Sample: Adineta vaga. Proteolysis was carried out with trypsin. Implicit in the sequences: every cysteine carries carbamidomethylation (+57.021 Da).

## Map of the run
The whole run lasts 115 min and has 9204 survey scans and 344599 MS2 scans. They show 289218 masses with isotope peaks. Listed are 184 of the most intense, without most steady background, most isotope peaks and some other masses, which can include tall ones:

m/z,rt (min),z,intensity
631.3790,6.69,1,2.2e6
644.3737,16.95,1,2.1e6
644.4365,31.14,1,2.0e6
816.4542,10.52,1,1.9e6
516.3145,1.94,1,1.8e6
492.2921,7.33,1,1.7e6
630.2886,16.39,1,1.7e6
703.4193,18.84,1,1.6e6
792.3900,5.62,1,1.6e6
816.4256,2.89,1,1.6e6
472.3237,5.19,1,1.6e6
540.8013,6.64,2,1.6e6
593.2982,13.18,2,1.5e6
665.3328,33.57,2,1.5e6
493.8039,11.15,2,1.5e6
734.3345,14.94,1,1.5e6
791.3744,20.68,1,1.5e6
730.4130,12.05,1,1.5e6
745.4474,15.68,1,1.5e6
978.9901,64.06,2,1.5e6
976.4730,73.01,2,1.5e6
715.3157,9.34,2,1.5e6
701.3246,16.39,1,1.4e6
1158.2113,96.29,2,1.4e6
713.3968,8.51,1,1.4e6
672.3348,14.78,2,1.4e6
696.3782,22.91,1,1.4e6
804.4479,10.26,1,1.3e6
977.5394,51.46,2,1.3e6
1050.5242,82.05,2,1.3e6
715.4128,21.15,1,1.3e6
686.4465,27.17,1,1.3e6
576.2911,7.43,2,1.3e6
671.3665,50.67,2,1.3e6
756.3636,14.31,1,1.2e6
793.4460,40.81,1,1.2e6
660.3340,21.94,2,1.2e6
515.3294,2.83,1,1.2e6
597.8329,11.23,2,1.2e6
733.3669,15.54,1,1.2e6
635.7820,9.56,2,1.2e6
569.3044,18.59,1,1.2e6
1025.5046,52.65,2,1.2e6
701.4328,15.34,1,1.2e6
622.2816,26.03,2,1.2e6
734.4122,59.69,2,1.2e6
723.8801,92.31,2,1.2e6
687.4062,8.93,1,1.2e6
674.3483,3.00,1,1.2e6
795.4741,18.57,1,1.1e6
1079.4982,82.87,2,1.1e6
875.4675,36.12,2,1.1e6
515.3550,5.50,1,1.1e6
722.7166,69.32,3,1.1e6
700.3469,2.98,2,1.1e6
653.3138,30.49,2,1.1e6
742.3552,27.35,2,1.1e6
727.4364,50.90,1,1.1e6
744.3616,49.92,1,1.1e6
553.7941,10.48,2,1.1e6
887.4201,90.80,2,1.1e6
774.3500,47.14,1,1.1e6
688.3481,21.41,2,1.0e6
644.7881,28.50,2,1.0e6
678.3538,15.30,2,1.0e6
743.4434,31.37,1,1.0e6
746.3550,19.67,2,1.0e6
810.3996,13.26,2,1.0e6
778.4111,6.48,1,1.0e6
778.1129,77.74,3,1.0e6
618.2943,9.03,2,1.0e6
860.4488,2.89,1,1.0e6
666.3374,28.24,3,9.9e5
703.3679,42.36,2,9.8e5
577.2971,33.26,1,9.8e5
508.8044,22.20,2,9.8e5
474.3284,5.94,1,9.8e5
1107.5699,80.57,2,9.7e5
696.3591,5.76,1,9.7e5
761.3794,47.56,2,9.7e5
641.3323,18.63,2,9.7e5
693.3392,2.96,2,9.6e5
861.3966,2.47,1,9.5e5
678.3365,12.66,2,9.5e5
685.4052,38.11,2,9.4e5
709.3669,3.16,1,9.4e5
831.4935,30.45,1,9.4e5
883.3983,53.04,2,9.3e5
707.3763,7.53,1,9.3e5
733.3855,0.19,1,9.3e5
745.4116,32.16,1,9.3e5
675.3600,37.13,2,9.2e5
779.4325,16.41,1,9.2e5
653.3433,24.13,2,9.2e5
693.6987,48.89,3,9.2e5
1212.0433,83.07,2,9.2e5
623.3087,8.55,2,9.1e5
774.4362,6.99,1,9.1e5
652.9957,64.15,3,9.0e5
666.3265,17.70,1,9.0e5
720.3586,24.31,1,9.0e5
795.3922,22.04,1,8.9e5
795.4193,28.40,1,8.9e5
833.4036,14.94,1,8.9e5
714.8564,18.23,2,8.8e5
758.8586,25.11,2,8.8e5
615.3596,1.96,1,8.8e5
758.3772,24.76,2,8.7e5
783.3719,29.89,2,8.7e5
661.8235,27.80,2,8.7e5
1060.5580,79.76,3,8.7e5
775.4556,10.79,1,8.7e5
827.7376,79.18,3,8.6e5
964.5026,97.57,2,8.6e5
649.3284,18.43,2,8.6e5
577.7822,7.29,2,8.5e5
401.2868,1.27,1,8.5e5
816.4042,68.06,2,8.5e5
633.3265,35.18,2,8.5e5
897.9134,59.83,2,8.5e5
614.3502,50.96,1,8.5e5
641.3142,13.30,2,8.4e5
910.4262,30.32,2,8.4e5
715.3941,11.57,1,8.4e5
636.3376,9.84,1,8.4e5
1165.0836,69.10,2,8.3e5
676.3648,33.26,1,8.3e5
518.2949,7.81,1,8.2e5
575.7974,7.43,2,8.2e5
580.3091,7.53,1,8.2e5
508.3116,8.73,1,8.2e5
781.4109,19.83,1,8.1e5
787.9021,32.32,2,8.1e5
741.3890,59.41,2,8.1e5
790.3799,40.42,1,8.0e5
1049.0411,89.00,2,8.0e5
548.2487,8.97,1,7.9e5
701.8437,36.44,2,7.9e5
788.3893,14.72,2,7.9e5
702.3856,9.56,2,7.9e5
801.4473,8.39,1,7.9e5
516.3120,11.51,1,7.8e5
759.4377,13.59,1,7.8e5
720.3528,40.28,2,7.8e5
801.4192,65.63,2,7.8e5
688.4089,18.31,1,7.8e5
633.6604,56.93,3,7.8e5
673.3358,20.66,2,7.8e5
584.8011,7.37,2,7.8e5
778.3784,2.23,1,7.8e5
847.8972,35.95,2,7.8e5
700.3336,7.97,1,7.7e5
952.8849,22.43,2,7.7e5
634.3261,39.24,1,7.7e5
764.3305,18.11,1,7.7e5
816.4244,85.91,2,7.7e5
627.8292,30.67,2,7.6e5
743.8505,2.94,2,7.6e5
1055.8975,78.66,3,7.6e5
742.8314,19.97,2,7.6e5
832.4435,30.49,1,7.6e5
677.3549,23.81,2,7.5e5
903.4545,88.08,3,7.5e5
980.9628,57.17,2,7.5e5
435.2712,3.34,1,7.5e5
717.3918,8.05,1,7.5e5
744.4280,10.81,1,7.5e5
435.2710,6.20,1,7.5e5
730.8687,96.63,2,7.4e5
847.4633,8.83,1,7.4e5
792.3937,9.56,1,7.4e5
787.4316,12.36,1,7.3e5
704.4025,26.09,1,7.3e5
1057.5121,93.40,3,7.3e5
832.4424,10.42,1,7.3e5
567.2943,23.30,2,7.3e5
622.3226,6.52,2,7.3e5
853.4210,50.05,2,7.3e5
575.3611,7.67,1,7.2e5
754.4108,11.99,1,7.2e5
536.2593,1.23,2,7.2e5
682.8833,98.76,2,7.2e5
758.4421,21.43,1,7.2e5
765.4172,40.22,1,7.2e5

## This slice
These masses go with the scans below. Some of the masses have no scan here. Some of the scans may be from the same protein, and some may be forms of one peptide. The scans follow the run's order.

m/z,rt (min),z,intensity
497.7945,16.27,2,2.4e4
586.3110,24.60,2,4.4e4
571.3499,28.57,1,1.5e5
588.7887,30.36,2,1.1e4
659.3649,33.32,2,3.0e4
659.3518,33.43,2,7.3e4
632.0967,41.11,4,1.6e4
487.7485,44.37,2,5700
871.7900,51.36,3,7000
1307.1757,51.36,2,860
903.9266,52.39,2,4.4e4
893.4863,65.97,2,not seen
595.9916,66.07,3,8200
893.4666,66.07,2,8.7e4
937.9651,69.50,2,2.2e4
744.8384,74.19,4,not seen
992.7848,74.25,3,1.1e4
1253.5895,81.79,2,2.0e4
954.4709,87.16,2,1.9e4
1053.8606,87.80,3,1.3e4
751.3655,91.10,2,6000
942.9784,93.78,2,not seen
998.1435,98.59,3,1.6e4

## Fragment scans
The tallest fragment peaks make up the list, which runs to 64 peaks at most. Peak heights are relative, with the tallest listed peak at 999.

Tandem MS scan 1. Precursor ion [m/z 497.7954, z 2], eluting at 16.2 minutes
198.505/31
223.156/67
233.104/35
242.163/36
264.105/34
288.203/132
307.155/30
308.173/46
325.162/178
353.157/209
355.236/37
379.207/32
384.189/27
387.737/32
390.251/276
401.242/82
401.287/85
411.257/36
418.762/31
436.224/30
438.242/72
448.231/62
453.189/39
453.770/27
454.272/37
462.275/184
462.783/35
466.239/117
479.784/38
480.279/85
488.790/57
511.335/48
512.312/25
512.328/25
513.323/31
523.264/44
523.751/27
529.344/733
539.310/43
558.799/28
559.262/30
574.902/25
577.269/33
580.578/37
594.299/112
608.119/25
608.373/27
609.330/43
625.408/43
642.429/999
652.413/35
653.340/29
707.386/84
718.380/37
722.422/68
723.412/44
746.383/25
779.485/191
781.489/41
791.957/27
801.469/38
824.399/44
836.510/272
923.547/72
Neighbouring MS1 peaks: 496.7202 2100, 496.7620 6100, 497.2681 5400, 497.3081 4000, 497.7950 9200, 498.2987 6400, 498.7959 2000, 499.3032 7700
Annotation:
288.20  y2 +LR
401.29  y3 +I
529.34  y4 +Q
642.43  y5 +L
779.49  y6 +H
390.25  y6^2
836.51  y7 +G
418.76  y7^2
923.55  y8 +S
462.28  y8^2
353.16  b4
466.24  b5 +L
594.30  b6 +Q
707.39  b7 +I
511.34  y4-H2O
512.31  y4-NH3
625.41  y5-NH3
448.23  b5-H2O
577.27  b6-NH3
325.16  a4
488.79  p-H2O^2
308.17  GHL internal
355.24  LQI internal
379.21  HLQ internal
Best match: ASGHLQILR (99%)

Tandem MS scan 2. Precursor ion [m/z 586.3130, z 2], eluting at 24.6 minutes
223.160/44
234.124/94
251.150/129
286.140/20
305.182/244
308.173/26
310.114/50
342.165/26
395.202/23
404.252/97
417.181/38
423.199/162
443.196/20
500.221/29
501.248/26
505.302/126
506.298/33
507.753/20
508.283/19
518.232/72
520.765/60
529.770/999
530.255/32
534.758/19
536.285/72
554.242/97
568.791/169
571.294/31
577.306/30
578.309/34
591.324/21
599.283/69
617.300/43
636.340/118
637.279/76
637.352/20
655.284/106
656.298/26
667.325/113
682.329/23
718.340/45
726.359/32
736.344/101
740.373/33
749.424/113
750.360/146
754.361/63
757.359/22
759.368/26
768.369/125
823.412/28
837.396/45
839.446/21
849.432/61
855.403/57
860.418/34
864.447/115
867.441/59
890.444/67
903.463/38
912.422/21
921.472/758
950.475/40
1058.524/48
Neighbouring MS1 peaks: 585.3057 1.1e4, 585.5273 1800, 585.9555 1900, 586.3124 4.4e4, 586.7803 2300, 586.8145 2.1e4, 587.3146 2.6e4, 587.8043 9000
Annotation:
305.18  y3 +TGK
404.25  y4 +V
505.30  y5 +T
636.34  y6 +M
749.42  y7 +I
864.45  y8 +D
921.47  y9 +G
1058.52  y10 +H
529.77  y10^2
251.15  b2 +IH
308.17  b3 +G
423.20  b4 +D
536.29  b5 +I
667.33  b6 +M
768.37  b7 +T
867.44  b8 +V
903.46  y9-H2O
520.77  y10-H2O^2
750.36  b7-H2O
849.43  b8-H2O
950.48  b9-H2O
395.20  a4
740.37  a7
839.45  a8
577.31  p-H2O^2
286.14  GDI internal
310.11  HGD internal
417.18  GDIM internal
Best match: IHGDIMTVTGK (99%)

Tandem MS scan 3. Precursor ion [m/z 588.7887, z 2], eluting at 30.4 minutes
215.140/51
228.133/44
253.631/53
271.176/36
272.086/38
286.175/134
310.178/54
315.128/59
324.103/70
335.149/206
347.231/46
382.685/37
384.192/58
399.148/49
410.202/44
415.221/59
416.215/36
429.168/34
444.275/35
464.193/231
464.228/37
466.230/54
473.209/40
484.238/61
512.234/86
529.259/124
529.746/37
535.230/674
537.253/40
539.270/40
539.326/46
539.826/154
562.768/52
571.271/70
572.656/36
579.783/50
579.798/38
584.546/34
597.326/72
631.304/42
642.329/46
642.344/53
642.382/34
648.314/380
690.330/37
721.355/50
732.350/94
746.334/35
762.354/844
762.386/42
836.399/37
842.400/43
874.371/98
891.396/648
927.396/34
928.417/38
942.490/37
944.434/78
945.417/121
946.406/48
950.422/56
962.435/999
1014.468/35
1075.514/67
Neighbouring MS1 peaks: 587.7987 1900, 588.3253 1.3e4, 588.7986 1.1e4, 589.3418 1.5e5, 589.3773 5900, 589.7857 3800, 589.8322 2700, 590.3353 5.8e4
Annotation:
335.15  y2 +CR
464.19  y3 +E
535.23  y4 +A
648.31  y5 +L
762.35  y6 +N
891.40  y7 +E
962.44  y8 +A
1075.51  y9 +L
215.14  b2 +TL
286.18  b3 +A
415.22  b4 +E
529.26  b5 +N
642.34  b6 +L
874.37  y7-NH3
944.43  y8-H2O
945.42  y8-NH3
473.21  y8-NH3^2
529.75  y9-NH3^2
512.23  b5-NH3
579.78  p-H2O^2
228.13  NL internal
315.13  AEN internal
Best match: TLAENLAECR (99%)

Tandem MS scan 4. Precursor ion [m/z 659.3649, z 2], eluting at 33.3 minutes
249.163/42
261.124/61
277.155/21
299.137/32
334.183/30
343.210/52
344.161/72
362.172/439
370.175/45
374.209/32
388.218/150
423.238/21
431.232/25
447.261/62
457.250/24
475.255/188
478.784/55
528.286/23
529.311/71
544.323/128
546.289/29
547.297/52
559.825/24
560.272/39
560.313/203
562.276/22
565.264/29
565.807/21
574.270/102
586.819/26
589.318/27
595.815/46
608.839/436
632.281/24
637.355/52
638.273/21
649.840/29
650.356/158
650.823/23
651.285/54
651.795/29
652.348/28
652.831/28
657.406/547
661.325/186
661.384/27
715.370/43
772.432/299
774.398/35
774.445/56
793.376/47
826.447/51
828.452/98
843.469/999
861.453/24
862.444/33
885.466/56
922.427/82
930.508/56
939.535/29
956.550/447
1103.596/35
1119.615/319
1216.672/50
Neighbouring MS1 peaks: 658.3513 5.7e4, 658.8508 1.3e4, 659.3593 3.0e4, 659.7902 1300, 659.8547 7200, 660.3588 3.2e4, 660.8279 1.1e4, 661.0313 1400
Annotation:
388.22  y4
544.32  y5 +R
657.41  y6 +L
772.43  y7 +D
843.47  y8 +A
956.55  y9 +I
478.78  y9^2
1119.62  y10 +Y
560.31  y10^2
1216.67  y11 +P
608.84  y11^2
362.17  b3 +TPY
475.26  b4 +I
546.29  b5 +A
661.33  b6 +D
774.40  b7 +L
930.51  b8 +R
826.45  y8-NH3
939.54  y9-NH3
344.16  b3-H2O
457.25  b4-H2O
528.29  b5-H2O
334.18  a3
447.26  a4
650.36  p-H2O^2
249.16  YI-CO internal
261.12  PY internal
277.16  YI internal
374.21  PYI internal
560.27  PYIAD internal
Best match: TPYIADLRPSGK (99%)

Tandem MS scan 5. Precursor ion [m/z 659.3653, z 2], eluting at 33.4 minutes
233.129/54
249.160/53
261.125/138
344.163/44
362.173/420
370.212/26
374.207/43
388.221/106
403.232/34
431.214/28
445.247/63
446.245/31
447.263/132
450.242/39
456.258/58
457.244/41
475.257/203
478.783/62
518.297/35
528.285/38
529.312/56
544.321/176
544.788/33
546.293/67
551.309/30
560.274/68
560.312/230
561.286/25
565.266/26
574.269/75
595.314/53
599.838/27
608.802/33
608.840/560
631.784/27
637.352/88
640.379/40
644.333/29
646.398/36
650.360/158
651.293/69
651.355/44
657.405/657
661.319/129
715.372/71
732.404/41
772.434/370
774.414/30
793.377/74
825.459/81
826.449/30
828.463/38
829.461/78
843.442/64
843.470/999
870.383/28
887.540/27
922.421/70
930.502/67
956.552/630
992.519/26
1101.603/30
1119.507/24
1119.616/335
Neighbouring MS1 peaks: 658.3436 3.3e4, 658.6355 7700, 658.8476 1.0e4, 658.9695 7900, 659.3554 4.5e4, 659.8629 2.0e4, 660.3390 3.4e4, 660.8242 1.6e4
The same precursor as scan 4 and at about the same time. The peaks in common include scan 4's y6, y7, y8, y9, y9^2, y10, y10^2 and y11^2.
Annotation:
388.22  y4
544.32  y5 +R
657.41  y6 +L
772.43  y7 +D
843.47  y8 +A
956.55  y9 +I
478.78  y9^2
1119.62  y10 +Y
560.31  y10^2
608.84  y11^2 +P
362.17  b3 +TPY
475.26  b4 +I
546.29  b5 +A
661.32  b6 +D
774.41  b7 +L
930.50  b8 +R
370.21  y4-H2O
640.38  y6-NH3
825.46  y8-H2O
826.45  y8-NH3
1101.60  y10-H2O
551.31  y10-H2O^2
599.84  y11-H2O^2
344.16  b3-H2O
457.24  b4-H2O
528.29  b5-H2O
447.26  a4
518.30  a5
650.36  p-H2O^2
233.13  PY-CO internal
261.13  PY internal
374.21  PYI internal
445.25  PYIA internal
456.26  ADLR internal
560.27  PYIAD internal
Best match: TPYIADLRPSGK (99%)

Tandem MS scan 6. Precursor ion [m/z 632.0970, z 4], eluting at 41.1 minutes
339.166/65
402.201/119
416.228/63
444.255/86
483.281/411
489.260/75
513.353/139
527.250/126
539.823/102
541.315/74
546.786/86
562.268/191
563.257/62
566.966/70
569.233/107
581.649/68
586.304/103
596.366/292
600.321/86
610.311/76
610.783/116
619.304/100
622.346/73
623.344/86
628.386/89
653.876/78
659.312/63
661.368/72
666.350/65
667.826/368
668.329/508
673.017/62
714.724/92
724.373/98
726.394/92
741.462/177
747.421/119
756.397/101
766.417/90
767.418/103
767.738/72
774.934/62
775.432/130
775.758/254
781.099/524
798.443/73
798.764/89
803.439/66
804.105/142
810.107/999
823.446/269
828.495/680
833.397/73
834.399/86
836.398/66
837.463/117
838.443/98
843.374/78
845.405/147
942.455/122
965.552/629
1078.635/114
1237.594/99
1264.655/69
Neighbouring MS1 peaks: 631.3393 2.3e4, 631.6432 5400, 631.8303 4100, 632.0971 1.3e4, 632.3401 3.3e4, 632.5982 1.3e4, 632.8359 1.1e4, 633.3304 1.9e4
Annotation:
513.35  y4
628.39  y5 +D
741.46  y6 +I
828.50  y7 +S
965.55  y8 +H
483.28  y8^2
1078.64  y9 +I
539.82  y9^2
596.37  y10^2 +L
653.88  y11^2 +D
774.93  y13^2 +NQ
803.44  y14^2 +G
747.42  y21^3
781.10  y22^3 +T
810.11  y23^3 +S
541.32  b5
766.42  b8 +PGA
823.45  b9 +G
489.26  b11^2 +PG
610.31  b13^2 +NQ
667.83  b14^2 +D
724.37  b15^2 +L
659.31  b14-NH3^2
444.26  STVR internal
668.33  b14^2 isotope
Best match: PSTVRPGAGPGNQDLIHSIDRPLK (99%)

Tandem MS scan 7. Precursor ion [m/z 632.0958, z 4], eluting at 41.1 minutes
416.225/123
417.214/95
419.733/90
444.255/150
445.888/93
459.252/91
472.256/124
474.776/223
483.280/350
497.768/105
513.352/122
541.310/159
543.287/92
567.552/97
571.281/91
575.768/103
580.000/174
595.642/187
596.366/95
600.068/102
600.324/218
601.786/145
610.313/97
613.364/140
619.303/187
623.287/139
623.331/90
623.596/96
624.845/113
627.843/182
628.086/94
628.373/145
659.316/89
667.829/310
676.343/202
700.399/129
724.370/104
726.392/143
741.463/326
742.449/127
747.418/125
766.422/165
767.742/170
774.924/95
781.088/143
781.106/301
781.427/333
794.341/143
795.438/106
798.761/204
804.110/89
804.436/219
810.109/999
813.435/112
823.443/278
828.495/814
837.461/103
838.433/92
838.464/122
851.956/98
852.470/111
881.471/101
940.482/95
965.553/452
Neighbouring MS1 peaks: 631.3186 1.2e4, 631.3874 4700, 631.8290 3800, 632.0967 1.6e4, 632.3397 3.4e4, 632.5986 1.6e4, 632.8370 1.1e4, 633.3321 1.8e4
Same precursor as scan 6 and at about the same time. Shared peaks include scan 6's y6, y7, y8, y8^2, y10^2, y13^2, y21^3 and y23^3.
Annotation:
513.35  y4
628.37  y5 +D
741.46  y6 +I
828.50  y7 +S
965.55  y8 +H
483.28  y8^2
596.37  y10^2 +LI
774.92  y13^2 +NQD
747.42  y21^3
810.11  y23^3 +ST
541.31  b5
766.42  b8 +PGA
823.44  b9 +G
610.31  b13^2
667.83  b14^2 +D
724.37  b15^2 +L
595.64  b18^3 +IHS
659.32  b14-NH3^2
627.84  p-NH3^4
444.26  STVR internal
Best match: PSTVRPGAGPGNQDLIHSIDRPLK (99%)

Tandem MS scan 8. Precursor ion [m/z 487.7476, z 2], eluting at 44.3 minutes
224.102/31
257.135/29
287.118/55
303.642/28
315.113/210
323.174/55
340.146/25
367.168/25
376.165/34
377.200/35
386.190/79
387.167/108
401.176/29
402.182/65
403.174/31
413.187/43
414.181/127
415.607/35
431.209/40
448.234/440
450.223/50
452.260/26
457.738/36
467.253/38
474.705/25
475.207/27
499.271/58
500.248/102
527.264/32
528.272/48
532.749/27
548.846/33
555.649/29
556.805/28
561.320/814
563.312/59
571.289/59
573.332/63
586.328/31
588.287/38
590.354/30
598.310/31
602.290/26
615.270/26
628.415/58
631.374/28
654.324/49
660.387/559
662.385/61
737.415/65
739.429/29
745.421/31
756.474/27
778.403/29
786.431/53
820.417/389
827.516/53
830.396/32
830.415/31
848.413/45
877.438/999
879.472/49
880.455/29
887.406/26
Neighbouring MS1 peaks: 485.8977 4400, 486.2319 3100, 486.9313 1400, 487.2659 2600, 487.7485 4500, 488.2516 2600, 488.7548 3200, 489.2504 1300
Annotation:
377.20  y3 +MAR
448.23  y4 +A
561.32  y5 +I
660.39  y6 +V
820.42  y7 +C
877.44  y8 +G
315.11  b3 +PGC
414.18  b4 +V
527.26  b5 +I
598.31  b6 +A
431.21  y4-NH3
287.12  a3
386.19  a4
499.27  a5
Best match: PGCVIAMAR (99%)

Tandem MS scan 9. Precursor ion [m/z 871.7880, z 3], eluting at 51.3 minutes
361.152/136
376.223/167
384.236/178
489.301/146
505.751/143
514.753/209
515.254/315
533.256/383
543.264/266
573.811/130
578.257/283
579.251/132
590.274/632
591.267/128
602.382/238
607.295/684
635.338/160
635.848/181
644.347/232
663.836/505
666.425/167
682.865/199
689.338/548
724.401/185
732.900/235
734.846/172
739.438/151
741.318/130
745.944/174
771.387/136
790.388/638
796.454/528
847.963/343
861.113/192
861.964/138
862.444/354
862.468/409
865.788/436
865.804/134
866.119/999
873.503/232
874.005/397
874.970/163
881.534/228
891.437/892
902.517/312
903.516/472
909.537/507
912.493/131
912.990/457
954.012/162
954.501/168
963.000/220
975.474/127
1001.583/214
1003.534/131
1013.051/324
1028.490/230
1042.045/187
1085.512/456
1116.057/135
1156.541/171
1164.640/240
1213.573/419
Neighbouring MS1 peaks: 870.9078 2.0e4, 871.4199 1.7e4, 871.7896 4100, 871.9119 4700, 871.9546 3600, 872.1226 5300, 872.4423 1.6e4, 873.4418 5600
Annotation:
533.26  y4
590.27  y5 +G
689.34  y6 +V
790.39  y7 +T
891.44  y8 +T
1028.49  y9 +H
514.75  y9^2
1085.51  y10 +G
543.26  y10^2
1156.54  y11 +A
1213.57  y12 +G
607.30  y12^2
663.84  y13^2 +I
771.39  y16^2 +GGT
384.24  b3 +LNR
796.45  b7
909.54  b8 +I
644.35  b12^2
861.96  b17^2
912.49  b18^2 +T
963.00  b19^2 +T
505.75  y9-H2O^2
635.34  b12-H2O^2
954.01  b19-H2O^2
954.50  b19-NH3^2
1003.53  b20-H2O^2
865.79  p-H2O^3
866.12  p-NH3^3
Best match: LNRPALMIYGGTIGAGHTTVGPCTR (99%)
Another precursor seems to contribute: NYTQAYVYHLIQTK [z=2] - y3 376.22, y4 489.30, b5 578.26, b6 741.32, y7 902.52, y8 1001.58, y9 1164.64

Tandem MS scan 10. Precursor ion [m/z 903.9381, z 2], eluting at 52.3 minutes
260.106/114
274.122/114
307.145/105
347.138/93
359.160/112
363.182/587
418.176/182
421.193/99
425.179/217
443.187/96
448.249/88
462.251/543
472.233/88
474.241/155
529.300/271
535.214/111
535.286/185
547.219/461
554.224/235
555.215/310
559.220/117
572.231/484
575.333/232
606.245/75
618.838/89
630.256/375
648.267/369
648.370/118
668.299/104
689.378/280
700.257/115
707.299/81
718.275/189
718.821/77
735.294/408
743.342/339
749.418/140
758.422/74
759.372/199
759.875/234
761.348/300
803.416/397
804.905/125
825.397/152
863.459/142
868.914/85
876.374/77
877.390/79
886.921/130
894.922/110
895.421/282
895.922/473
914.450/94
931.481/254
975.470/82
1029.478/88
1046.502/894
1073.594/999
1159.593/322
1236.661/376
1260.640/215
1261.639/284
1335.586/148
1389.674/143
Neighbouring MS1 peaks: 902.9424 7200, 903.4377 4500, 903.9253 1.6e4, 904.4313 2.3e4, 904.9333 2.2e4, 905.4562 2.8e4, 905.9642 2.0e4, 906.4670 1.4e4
Annotation:
363.18  y3 +GMR
462.25  y4 +V
575.33  y5 +L
689.38  y6 +N
803.42  y7 +N
931.48  y8 +Q
1046.50  y9 +D
1159.59  y10 +I
1260.64  y11 +T
1389.67  y12 +E
759.37  y13^2 +Q
418.18  b4
547.22  b5 +E
648.27  b6 +T
761.35  b7 +I
876.37  b8 +D
914.45  y8-NH3
1029.48  y9-NH3
630.26  b6-H2O
743.34  b7-H2O
894.92  p-H2O^2
895.42  p-NH3^2
260.11  MQ internal
347.14  SMQ internal
359.16  QET internal
759.88  y13^2 isotope
895.92  p-NH3^2 isotope
1261.64  y11 isotope
Best match: ASMQETIDQNNLVGMR (90%)

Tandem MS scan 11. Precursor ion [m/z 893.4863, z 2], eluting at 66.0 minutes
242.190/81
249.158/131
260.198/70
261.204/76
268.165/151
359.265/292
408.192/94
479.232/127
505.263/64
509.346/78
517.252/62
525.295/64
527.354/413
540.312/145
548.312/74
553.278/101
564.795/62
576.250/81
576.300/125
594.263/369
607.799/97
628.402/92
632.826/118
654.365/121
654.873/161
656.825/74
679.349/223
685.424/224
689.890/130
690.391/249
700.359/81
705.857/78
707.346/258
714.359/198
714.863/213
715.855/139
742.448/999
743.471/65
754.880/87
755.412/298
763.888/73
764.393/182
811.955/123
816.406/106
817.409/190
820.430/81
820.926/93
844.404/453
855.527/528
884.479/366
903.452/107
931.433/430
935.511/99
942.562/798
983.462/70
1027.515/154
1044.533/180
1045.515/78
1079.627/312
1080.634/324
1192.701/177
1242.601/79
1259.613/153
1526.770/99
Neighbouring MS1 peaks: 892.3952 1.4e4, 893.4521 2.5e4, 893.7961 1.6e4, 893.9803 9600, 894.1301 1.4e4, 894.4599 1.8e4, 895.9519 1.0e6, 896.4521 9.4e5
Annotation:
260.20  y2 +LK
359.27  y3 +V
527.35  y5 +PA
628.40  y6 +T
685.42  y7 +G
742.45  y8 +G
855.53  y9 +I
942.56  y10 +S
1079.63  y11 +H
540.31  y11^2
1192.70  y12 +L
654.37  y13^2 +D
689.89  y14^2 +A
755.41  y15^2 +M
811.96  y16^2 +L
408.19  b3 +YLM
479.23  b4 +A
594.26  b5 +D
707.35  b6 +L
844.40  b7 +H
931.43  b8 +S
1044.53  b9 +I
1259.61  b12 +GGT
714.36  b14^2 +PA
1526.77  b15 +V
763.89  b15^2
820.43  b16^2 +L
576.25  b5-H2O
754.88  b15-H2O^2
249.16  a2
679.35  a6
816.41  a7
884.48  p-H2O^2
268.17  PAV internal
654.87  y13^2 isotope
714.86  b14^2 isotope
820.93  b16^2 isotope
1080.63  y11 isotope
Best match: YLMADLHSIGGTPAVLK (99%)

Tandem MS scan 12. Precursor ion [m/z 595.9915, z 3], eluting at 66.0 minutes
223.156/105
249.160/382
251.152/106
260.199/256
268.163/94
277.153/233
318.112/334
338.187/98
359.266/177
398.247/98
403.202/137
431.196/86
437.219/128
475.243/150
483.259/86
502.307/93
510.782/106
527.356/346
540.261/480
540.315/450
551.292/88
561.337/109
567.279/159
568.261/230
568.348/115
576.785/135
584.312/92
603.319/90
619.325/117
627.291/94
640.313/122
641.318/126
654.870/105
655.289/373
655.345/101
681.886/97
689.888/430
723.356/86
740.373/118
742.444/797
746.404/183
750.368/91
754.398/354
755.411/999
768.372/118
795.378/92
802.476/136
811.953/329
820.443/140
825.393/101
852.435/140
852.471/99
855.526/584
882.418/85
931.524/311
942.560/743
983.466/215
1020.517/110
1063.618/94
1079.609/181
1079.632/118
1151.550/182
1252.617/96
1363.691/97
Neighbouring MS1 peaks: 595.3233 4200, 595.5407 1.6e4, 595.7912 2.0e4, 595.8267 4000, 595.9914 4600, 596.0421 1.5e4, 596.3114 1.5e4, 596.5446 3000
The same neutral mass as scan 11, at another charge and at about the same time. Shared peaks include that scan's y8, y9, y10, y11, y11^2, y14^2, y15^2 and y16^2.
Annotation:
260.20  y2 +LK
359.27  y3 +V
527.36  y5 +PA
742.44  y8 +GGT
855.53  y9 +I
942.56  y10 +S
1079.63  y11 +H
540.32  y11^2
689.89  y14^2 +ADL
755.41  y15^2 +M
811.95  y16^2 +L
277.15  b2 +YL
820.44  b16^2
746.40  y15-H2O^2
249.16  a2
223.16  LH-CO internal
251.15  LH internal
318.11  MAD internal
431.20  LMAD internal
Best match: YLMADLHSIGGTPAVLK (99%)

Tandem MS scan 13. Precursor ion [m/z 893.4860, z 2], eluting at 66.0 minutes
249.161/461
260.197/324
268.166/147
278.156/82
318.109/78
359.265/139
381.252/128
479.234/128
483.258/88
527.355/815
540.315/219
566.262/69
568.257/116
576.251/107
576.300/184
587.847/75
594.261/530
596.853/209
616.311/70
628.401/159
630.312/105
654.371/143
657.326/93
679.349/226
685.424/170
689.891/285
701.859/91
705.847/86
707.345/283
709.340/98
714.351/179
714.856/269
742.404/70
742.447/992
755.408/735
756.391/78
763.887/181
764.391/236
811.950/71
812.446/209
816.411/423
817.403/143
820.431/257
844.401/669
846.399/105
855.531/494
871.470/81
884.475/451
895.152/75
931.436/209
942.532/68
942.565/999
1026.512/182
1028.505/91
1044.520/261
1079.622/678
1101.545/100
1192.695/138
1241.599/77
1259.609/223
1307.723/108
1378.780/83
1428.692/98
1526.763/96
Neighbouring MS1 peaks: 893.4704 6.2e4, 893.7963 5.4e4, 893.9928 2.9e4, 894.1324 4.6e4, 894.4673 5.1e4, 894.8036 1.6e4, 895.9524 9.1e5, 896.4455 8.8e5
The same precursor as scan 11 and at about the same time. Recurring here: scan 11's y10, y11, y11^2, y12, y13^2, y14^2, y15^2 and y16^2.
Annotation:
260.20  y2 +LK
359.27  y3 +V
527.36  y5 +PA
628.40  y6 +T
685.42  y7 +G
742.45  y8 +G
855.53  y9 +I
942.57  y10 +S
1079.62  y11 +H
540.32  y11^2
1192.70  y12 +L
596.85  y12^2
1307.72  y13 +D
654.37  y13^2
1378.78  y14 +A
689.89  y14^2
755.41  y15^2 +M
811.95  y16^2 +L
479.23  b4
594.26  b5 +D
707.35  b6 +L
844.40  b7 +H
931.44  b8 +S
1044.52  b9 +I
1101.55  b10 +G
1259.61  b12 +GT
630.31  b12^2
714.35  b14^2 +PA
1526.76  b15 +V
763.89  b15^2
820.43  b16^2 +L
587.85  y12-H2O^2
576.25  b5-H2O
1026.51  b9-H2O
1241.60  b12-H2O
249.16  a2
566.26  a5
679.35  a6
816.41  a7
884.48  p-H2O^2
268.17  PAV internal
318.11  MAD internal
381.25  PAVL internal
714.86  b14^2 isotope
764.39  b15^2 isotope
Best match: YLMADLHSIGGTPAVLK (99%)

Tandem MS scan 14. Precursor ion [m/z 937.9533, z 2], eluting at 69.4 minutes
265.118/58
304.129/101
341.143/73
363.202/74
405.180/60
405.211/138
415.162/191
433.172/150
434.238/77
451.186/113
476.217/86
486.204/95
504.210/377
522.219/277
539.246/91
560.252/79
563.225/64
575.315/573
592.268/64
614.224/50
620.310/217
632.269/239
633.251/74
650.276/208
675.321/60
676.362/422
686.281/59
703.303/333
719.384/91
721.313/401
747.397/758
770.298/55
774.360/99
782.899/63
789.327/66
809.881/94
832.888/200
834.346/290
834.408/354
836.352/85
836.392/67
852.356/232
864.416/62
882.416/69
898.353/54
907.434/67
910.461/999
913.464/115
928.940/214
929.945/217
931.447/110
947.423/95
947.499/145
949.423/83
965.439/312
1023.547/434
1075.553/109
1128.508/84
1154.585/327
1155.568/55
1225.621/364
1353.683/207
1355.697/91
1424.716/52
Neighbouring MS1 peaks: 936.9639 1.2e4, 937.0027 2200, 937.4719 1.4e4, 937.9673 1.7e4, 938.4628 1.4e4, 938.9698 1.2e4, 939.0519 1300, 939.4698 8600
Annotation:
405.21  y3 +TER
575.32  y5 +GL
676.36  y6 +T
747.40  y7 +A
910.46  y8 +Y
1023.55  y9 +L
1154.59  y10 +M
1225.62  y11 +A
1353.68  y12 +Q
1424.72  y13 +A
451.19  b4
522.22  b5 +A
650.28  b6 +Q
721.31  b7 +A
852.36  b8 +M
965.44  b9 +L
1128.51  b10 +Y
782.90  y15-H2O^2
864.42  y16-H2O^2
433.17  b4-H2O
504.21  b5-H2O
632.27  b6-H2O
633.25  b6-NH3
703.30  b7-H2O
834.35  b8-H2O
947.42  b9-H2O
265.12  a2
928.94  p-H2O^2
Best match: EYGTAQAMLYATGLTER (99%)

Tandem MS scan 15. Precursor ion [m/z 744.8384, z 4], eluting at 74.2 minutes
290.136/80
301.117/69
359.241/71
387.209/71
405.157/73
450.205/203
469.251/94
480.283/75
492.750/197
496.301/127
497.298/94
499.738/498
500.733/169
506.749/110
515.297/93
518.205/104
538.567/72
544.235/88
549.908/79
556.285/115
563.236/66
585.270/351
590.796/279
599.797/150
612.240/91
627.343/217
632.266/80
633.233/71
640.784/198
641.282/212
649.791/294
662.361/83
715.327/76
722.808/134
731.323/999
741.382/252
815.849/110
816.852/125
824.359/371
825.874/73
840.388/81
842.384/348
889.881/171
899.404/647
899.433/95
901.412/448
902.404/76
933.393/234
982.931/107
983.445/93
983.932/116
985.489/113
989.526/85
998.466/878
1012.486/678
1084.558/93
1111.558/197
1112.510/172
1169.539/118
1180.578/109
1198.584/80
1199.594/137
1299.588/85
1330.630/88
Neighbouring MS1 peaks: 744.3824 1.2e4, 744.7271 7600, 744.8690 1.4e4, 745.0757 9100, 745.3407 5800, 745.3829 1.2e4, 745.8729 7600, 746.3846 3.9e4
Annotation:
359.24  y3 +LAR
496.30  y4 +H
627.34  y5 +M
741.38  y6 +N
901.41  y7 +C
998.47  y8 +P
499.74  y8^2
1112.51  y9 +N
1169.54  y10 +G
585.27  y10^2
649.79  y11^2 +E
731.32  y12^2 +Y
824.36  y13^2 +W
549.91  y13^3
889.88  y14^2 +M
933.39  y15^2 +S
982.93  y16^2 +V
518.21  b4
842.38  b7 +PQV
899.40  b8 +G
450.21  b8^2
1012.49  b9 +I
506.75  b9^2
1111.56  b10 +V
556.29  b10^2
1198.58  b11 +S
599.80  b11^2
640.78  y11-H2O^2
641.28  y11-NH3^2
722.81  y12-NH3^2
815.85  y13-NH3^2
1180.58  b11-H2O
590.80  b11-H2O^2
301.12  EGN internal
405.16  SMW internal
Best match: DMDRPQVGIVSMWYEGNPCNMHLAR (99%)

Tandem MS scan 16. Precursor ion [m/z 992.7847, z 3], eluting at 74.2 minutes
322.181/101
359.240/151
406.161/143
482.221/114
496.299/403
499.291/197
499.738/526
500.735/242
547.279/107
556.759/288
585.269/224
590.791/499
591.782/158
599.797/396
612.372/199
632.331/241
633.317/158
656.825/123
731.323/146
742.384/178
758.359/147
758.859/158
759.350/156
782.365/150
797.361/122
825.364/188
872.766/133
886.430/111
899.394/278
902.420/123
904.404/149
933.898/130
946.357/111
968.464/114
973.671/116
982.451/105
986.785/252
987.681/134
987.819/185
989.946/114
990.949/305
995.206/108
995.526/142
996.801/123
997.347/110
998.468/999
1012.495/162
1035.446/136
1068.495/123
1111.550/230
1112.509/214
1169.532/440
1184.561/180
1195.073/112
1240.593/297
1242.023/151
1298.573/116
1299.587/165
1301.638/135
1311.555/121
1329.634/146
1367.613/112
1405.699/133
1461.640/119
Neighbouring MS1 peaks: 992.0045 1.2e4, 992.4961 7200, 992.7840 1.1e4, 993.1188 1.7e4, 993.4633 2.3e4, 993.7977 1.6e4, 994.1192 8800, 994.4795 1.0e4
The same neutral mass as scan 15, at another charge and at about the same time. The peaks in common include scan 15's y3, y4, y8, y8^2, y9, y10, y10^2 and y12^2.
Annotation:
359.24  y3 +LAR
496.30  y4 +H
998.47  y8
499.74  y8^2
1112.51  y9 +N
556.76  y9^2
1169.53  y10 +G
585.27  y10^2
1298.57  y11 +E
1461.64  y12 +Y
731.32  y12^2
1012.50  b9
1111.55  b10 +V
599.80  b11^2 +S
1329.63  b12 +M
758.36  b13^2 +W
904.40  b15^2 +YE
989.95  b17^2 +GN
825.36  b7-NH3
547.28  b10-H2O^2
590.79  b11-H2O^2
1301.64  a12
986.79  p-H2O^3
758.86  b13^2 isotope
1299.59  y11 isotope
Best match: DMDRPQVGIVSMWYEGNPCNMHLAR (99%)

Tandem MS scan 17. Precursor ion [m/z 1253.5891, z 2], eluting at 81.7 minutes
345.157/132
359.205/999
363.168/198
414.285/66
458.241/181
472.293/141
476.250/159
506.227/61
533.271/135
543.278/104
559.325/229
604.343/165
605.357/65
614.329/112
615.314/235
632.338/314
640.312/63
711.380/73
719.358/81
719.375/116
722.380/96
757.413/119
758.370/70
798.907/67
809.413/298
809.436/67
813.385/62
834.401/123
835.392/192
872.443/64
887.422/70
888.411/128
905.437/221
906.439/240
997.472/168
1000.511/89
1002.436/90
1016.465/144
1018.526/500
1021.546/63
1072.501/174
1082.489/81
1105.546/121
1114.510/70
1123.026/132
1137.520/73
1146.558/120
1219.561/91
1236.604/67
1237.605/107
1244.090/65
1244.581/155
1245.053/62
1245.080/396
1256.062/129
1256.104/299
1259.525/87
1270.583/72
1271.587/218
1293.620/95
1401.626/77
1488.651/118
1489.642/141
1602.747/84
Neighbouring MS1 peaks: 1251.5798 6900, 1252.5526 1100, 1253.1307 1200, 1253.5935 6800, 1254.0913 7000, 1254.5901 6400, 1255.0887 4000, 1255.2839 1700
Annotation:
359.21  y3 +PSR
472.29  y4 +L
559.33  y5 +S
722.38  y6 +Y
809.41  y7 +S
997.47  y9 +GM
1270.58  y12 +GTD
1401.63  y13 +M
1488.65  y14 +S
1072.50  y21^2
1123.03  y22^2 +T
363.17  b3 +FNT
476.25  b4 +I
533.27  b5 +G
632.34  b6 +V
719.38  b7 +S
834.40  b8 +D
905.44  b9 +A
1018.53  b10 +I
1105.55  b11 +S
1236.60  b12 +M
1293.62  b13 +G
1114.51  y22-NH3^2
345.16  b3-H2O
458.24  b4-H2O
614.33  b6-H2O
615.31  b6-NH3
887.42  b9-H2O
888.41  b9-NH3
1000.51  b10-H2O
1219.56  b12-NH3
604.34  a6
1244.58  p-H2O^2
1245.08  p-NH3^2
906.44  b9 isotope
1489.64  y14 isotope
Best match: FNTIGVSDAISMGTDGMSYSLPSR (99%)

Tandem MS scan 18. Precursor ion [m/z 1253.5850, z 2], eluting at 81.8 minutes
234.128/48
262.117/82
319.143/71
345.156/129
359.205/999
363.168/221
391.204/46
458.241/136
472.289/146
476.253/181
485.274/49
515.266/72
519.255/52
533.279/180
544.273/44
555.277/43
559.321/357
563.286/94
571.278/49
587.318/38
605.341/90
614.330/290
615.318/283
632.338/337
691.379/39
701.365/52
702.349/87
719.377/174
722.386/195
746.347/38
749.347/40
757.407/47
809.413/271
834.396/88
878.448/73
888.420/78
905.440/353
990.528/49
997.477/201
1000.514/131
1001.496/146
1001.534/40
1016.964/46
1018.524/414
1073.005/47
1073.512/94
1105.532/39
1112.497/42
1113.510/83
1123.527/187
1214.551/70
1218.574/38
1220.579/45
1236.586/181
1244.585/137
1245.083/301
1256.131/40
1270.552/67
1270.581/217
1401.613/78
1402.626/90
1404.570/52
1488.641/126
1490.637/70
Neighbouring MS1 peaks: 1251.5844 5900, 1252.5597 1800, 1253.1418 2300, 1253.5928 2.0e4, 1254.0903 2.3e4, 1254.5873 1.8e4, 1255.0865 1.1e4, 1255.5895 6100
Same precursor as scan 17 and at about the same time. Recurring here: scan 17's y4, y5, y6, y7, y9, y12, y13 and y14.
Annotation:
359.21  y3 +PSR
472.29  y4 +L
559.32  y5 +S
722.39  y6 +Y
809.41  y7 +S
997.48  y9 +GM
1112.50  y10 +D
1270.58  y12 +GT
1401.61  y13 +M
1488.64  y14 +S
262.12  b2 +FN
363.17  b3 +T
476.25  b4 +I
533.28  b5 +G
632.34  b6 +V
719.38  b7 +S
834.40  b8 +D
905.44  b9 +A
1018.52  b10 +I
1105.53  b11 +S
1236.59  b12 +M
345.16  b3-H2O
458.24  b4-H2O
515.27  b5-H2O
614.33  b6-H2O
615.32  b6-NH3
701.37  b7-H2O
702.35  b7-NH3
888.42  b9-NH3
1000.51  b10-H2O
1001.50  b10-NH3
1218.57  b12-H2O
234.13  a2
691.38  a7
990.53  a10
1244.59  p-H2O^2
1245.08  p-NH3^2
1402.63  y13 isotope
Best match: FNTIGVSDAISMGTDGMSYSLPSR (99%)

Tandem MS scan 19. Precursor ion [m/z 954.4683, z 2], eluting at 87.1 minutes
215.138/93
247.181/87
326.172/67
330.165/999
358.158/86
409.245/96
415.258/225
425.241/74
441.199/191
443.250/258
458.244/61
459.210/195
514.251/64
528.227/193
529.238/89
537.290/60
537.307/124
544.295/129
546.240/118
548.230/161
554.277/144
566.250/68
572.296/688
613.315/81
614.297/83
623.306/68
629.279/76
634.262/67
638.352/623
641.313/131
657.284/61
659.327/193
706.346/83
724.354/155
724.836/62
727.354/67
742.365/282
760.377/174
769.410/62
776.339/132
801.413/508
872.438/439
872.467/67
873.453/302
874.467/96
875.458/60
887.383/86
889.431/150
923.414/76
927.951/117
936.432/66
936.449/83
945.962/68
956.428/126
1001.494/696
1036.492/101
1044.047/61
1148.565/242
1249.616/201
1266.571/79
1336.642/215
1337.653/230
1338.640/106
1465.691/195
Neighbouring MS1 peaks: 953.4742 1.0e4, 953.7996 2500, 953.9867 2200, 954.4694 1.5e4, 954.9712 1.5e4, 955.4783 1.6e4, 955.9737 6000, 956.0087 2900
Annotation:
409.25  y3 +YVK
537.31  y4 +Q
638.35  y5 +T
801.41  y6 +Y
872.44  y7 +A
1001.49  y8 +E
1148.57  y9 +F
1249.62  y10 +T
1336.64  y11 +S
1465.69  y12 +E
215.14  b2 +TI
330.17  b3 +D
443.25  b4 +I
572.30  b5 +E
659.33  b6 +S
760.38  b7 +T
1036.49  b9 +FE
724.35  y12-H2O^2
724.84  y12-NH3^2
425.24  b4-H2O
554.28  b5-H2O
641.31  b6-H2O
742.37  b7-H2O
889.43  b8-H2O
415.26  a4
544.30  a5
945.96  p-NH3^2
1337.65  y11 isotope
Best match: TIDIESTFEAYTQYVK (99%)

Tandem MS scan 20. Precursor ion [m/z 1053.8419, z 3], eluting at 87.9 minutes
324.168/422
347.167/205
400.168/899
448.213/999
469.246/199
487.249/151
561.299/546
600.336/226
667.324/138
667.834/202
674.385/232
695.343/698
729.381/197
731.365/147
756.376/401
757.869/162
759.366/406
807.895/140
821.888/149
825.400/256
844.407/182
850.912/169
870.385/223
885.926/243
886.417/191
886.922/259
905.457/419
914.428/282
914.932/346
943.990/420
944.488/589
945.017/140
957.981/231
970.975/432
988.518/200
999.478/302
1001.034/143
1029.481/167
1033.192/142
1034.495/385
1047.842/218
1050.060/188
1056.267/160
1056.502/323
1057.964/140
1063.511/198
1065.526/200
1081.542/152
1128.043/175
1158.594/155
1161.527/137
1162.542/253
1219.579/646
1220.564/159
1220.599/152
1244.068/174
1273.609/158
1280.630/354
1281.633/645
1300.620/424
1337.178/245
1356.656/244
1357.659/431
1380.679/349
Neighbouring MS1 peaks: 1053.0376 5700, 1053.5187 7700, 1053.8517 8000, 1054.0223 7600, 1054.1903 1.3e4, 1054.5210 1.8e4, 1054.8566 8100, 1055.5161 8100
Annotation:
347.17  y3 +DGR
448.21  y4 +T
561.30  y5 +I
674.39  y6 +L
905.46  y8 +CA
1034.50  y9 +E
1162.54  y10 +Q
1219.58  y11 +G
695.34  y13^2 +GL
759.37  y15^2 +GA
1081.54  y21^2
1380.68  y26^2
400.17  b5
870.39  b9
756.38  b15^2
821.89  b16^2 +M
885.93  b18^2 +GA
914.43  b19^2 +G
970.98  b20^2 +L
999.48  b21^2 +G
1063.51  b22^2 +Q
1128.04  b23^2 +E
1356.66  b27^2
1047.84  p-H2O^3
914.93  b19^2 isotope
Best match: GGPGMPEMLKPTAMIMGAGLGQECALITDGR (99%)

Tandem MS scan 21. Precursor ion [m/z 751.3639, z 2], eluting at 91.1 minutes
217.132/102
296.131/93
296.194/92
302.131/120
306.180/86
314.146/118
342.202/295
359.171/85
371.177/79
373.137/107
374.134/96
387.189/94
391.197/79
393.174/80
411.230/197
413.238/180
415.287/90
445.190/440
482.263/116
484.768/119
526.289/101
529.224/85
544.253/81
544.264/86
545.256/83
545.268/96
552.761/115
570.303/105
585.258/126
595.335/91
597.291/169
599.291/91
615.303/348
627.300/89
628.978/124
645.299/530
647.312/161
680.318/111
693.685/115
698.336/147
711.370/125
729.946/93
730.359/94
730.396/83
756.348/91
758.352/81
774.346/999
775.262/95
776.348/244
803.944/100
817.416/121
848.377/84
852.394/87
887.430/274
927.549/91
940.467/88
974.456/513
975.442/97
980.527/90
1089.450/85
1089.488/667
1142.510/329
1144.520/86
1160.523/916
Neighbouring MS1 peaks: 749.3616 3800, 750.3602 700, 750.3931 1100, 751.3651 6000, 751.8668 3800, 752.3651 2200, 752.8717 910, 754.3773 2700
Annotation:
314.15  y3 +SAH
445.19  y4 +M
544.25  y5 +V
645.30  y6 +T
774.35  y7 +E
887.43  y8 +I
974.46  y9 +S
1089.49  y10 +D
545.26  y10^2
1160.52  y11 +A
342.20  b3 +DLI
413.24  b4 +A
615.30  b6 +DS
296.13  y3-H2O
627.30  y6-H2O
1142.51  y11-H2O
597.29  b6-H2O
940.47  b9-H2O
387.19  IADS internal
Best match: DLIADSIETVMSAH (99%)

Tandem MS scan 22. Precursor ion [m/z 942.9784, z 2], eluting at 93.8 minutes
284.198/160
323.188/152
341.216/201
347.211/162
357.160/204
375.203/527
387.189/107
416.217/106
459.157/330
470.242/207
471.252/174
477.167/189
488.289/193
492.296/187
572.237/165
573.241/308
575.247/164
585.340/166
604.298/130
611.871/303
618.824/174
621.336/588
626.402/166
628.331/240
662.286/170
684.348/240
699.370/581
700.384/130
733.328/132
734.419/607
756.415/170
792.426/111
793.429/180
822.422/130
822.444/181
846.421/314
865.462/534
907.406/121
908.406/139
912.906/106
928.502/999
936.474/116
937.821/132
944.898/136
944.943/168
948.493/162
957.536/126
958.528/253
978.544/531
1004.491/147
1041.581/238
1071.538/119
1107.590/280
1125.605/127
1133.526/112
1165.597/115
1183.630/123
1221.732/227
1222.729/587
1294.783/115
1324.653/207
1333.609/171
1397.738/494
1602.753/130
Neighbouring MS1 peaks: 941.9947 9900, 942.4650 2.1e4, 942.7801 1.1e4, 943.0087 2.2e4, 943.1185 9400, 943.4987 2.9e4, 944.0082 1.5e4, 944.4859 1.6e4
Annotation:
492.30  y4
621.34  y5 +E
734.42  y6 +I
865.46  y7 +M
978.54  y8 +L
1107.59  y9 +E
618.82  y10^2 +E
284.20  b3 +AIV
907.41  b8
1133.53  b10-H2O
908.41  b8 isotope
Best match: AIVYDSEELMIEGLFR (99%)
Another precursor seems to contribute: AELEKEEIQLALEEAESALEQEEAK [z=3] - y5 604.30, y7 846.42, y9 1004.49, b10 1183.63, y12 1333.61

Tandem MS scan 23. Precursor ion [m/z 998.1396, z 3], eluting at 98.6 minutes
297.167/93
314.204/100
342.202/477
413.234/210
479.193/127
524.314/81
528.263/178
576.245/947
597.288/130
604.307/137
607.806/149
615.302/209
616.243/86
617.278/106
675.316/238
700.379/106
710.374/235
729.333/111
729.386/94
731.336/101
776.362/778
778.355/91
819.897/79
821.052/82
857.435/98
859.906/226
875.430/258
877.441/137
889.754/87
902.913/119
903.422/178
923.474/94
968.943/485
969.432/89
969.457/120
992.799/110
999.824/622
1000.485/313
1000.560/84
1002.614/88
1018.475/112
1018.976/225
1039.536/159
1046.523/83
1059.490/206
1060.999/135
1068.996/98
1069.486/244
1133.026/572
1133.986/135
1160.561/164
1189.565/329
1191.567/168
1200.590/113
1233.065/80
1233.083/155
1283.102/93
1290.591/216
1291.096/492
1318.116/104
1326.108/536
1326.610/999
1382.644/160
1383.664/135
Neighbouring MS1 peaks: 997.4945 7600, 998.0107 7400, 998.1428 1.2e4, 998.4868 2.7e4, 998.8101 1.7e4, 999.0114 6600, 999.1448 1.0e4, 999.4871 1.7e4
Compared with scan 21, this peptide measures about 1490.68 Da heavier. The peaks in common include that scan's b3, b4 and b6. Shifted by that mass, divided by the ion's charge: scan 21's y10^2 to 1290.59 (y23^2 here).
Annotation:
479.19  y4
576.25  y5 +P
675.32  y6 +V
776.36  y7 +T
875.43  y8 +V
1160.56  y11 +DGL
902.91  y16^2
1133.03  y20^2
1189.57  y21^2 +I
1233.08  y22^2 +S
1290.59  y23^2 +D
1326.11  y24^2 +A
1382.64  y25^2 +I
342.20  b3 +DLI
413.23  b4 +A
528.26  b5 +D
615.30  b6 +S
857.44  b8 +IE
1059.49  b19^2
597.29  b6-H2O
710.37  b7-H2O
1039.54  b10-H2O
314.20  a3
903.42  y16^2 isotope
1291.10  y23^2 isotope
1326.61  y24^2 isotope
Best match: DLIADSIETVMSAHWYDGLVTVPGCDK (99%)

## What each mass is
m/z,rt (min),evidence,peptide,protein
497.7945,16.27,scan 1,ASGHLQILR,IlvD
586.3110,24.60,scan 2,IHGDIMTVTGK,IlvD
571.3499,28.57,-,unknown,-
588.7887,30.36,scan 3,TLAENLAECR,IlvD
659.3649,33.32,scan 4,TPYIADLRPSGK,IlvD
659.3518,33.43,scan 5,TPYIADLRPSGK,IlvD
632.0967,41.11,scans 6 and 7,PSTVRPGAGPGNQDLIHSIDRPLK,IlvD
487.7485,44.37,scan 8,PGCVIAMAR,IlvD
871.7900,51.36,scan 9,LNRPALMIYGGTIGAGHTTVGPCTR,IlvD
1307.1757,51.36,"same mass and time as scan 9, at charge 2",LNRPALMIYGGTIGAGHTTVGPCTR,IlvD
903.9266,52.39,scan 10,ASMQETIDQNNLVGMR,IlvD
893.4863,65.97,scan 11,YLMADLHSIGGTPAVLK,IlvD
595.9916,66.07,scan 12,YLMADLHSIGGTPAVLK,IlvD
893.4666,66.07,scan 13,YLMADLHSIGGTPAVLK,IlvD
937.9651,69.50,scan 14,EYGTAQAMLYATGLTER,IlvD
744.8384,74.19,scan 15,DMDRPQVGIVSMWYEGNPCNMHLAR,IlvD
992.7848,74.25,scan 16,DMDRPQVGIVSMWYEGNPCNMHLAR,IlvD
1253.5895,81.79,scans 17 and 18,FNTIGVSDAISMGTDGMSYSLPSR,IlvD
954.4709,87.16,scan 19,TIDIESTFEAYTQYVK,IlvD
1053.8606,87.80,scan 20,GGPGMPEMLKPTAMIMGAGLGQECALITDGR,IlvD
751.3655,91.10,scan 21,DLIADSIETVMSAH,IlvD
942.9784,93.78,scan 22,AIVYDSEELMIEGLFR,IlvD
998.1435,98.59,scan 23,DLIADSIETVMSAHWYDGLVTVPGCDK,IlvD

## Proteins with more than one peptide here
- Scans 1, 2, 3, 4, 5, 6, 7, 8, 9, 10, 11, 12, 13, 14, 15, 16, 17, 18, 19, 20, 21, 22 and 23: 17 peptides of dihydroxy-acid dehydratase (IlvD, A0A4Y5R903, Adineta vaga). These scans cover residues 15-56, 63-129, 132-181, 309-337, 345-365, 374-406, 430-445 and 467-497 of its 590 residues.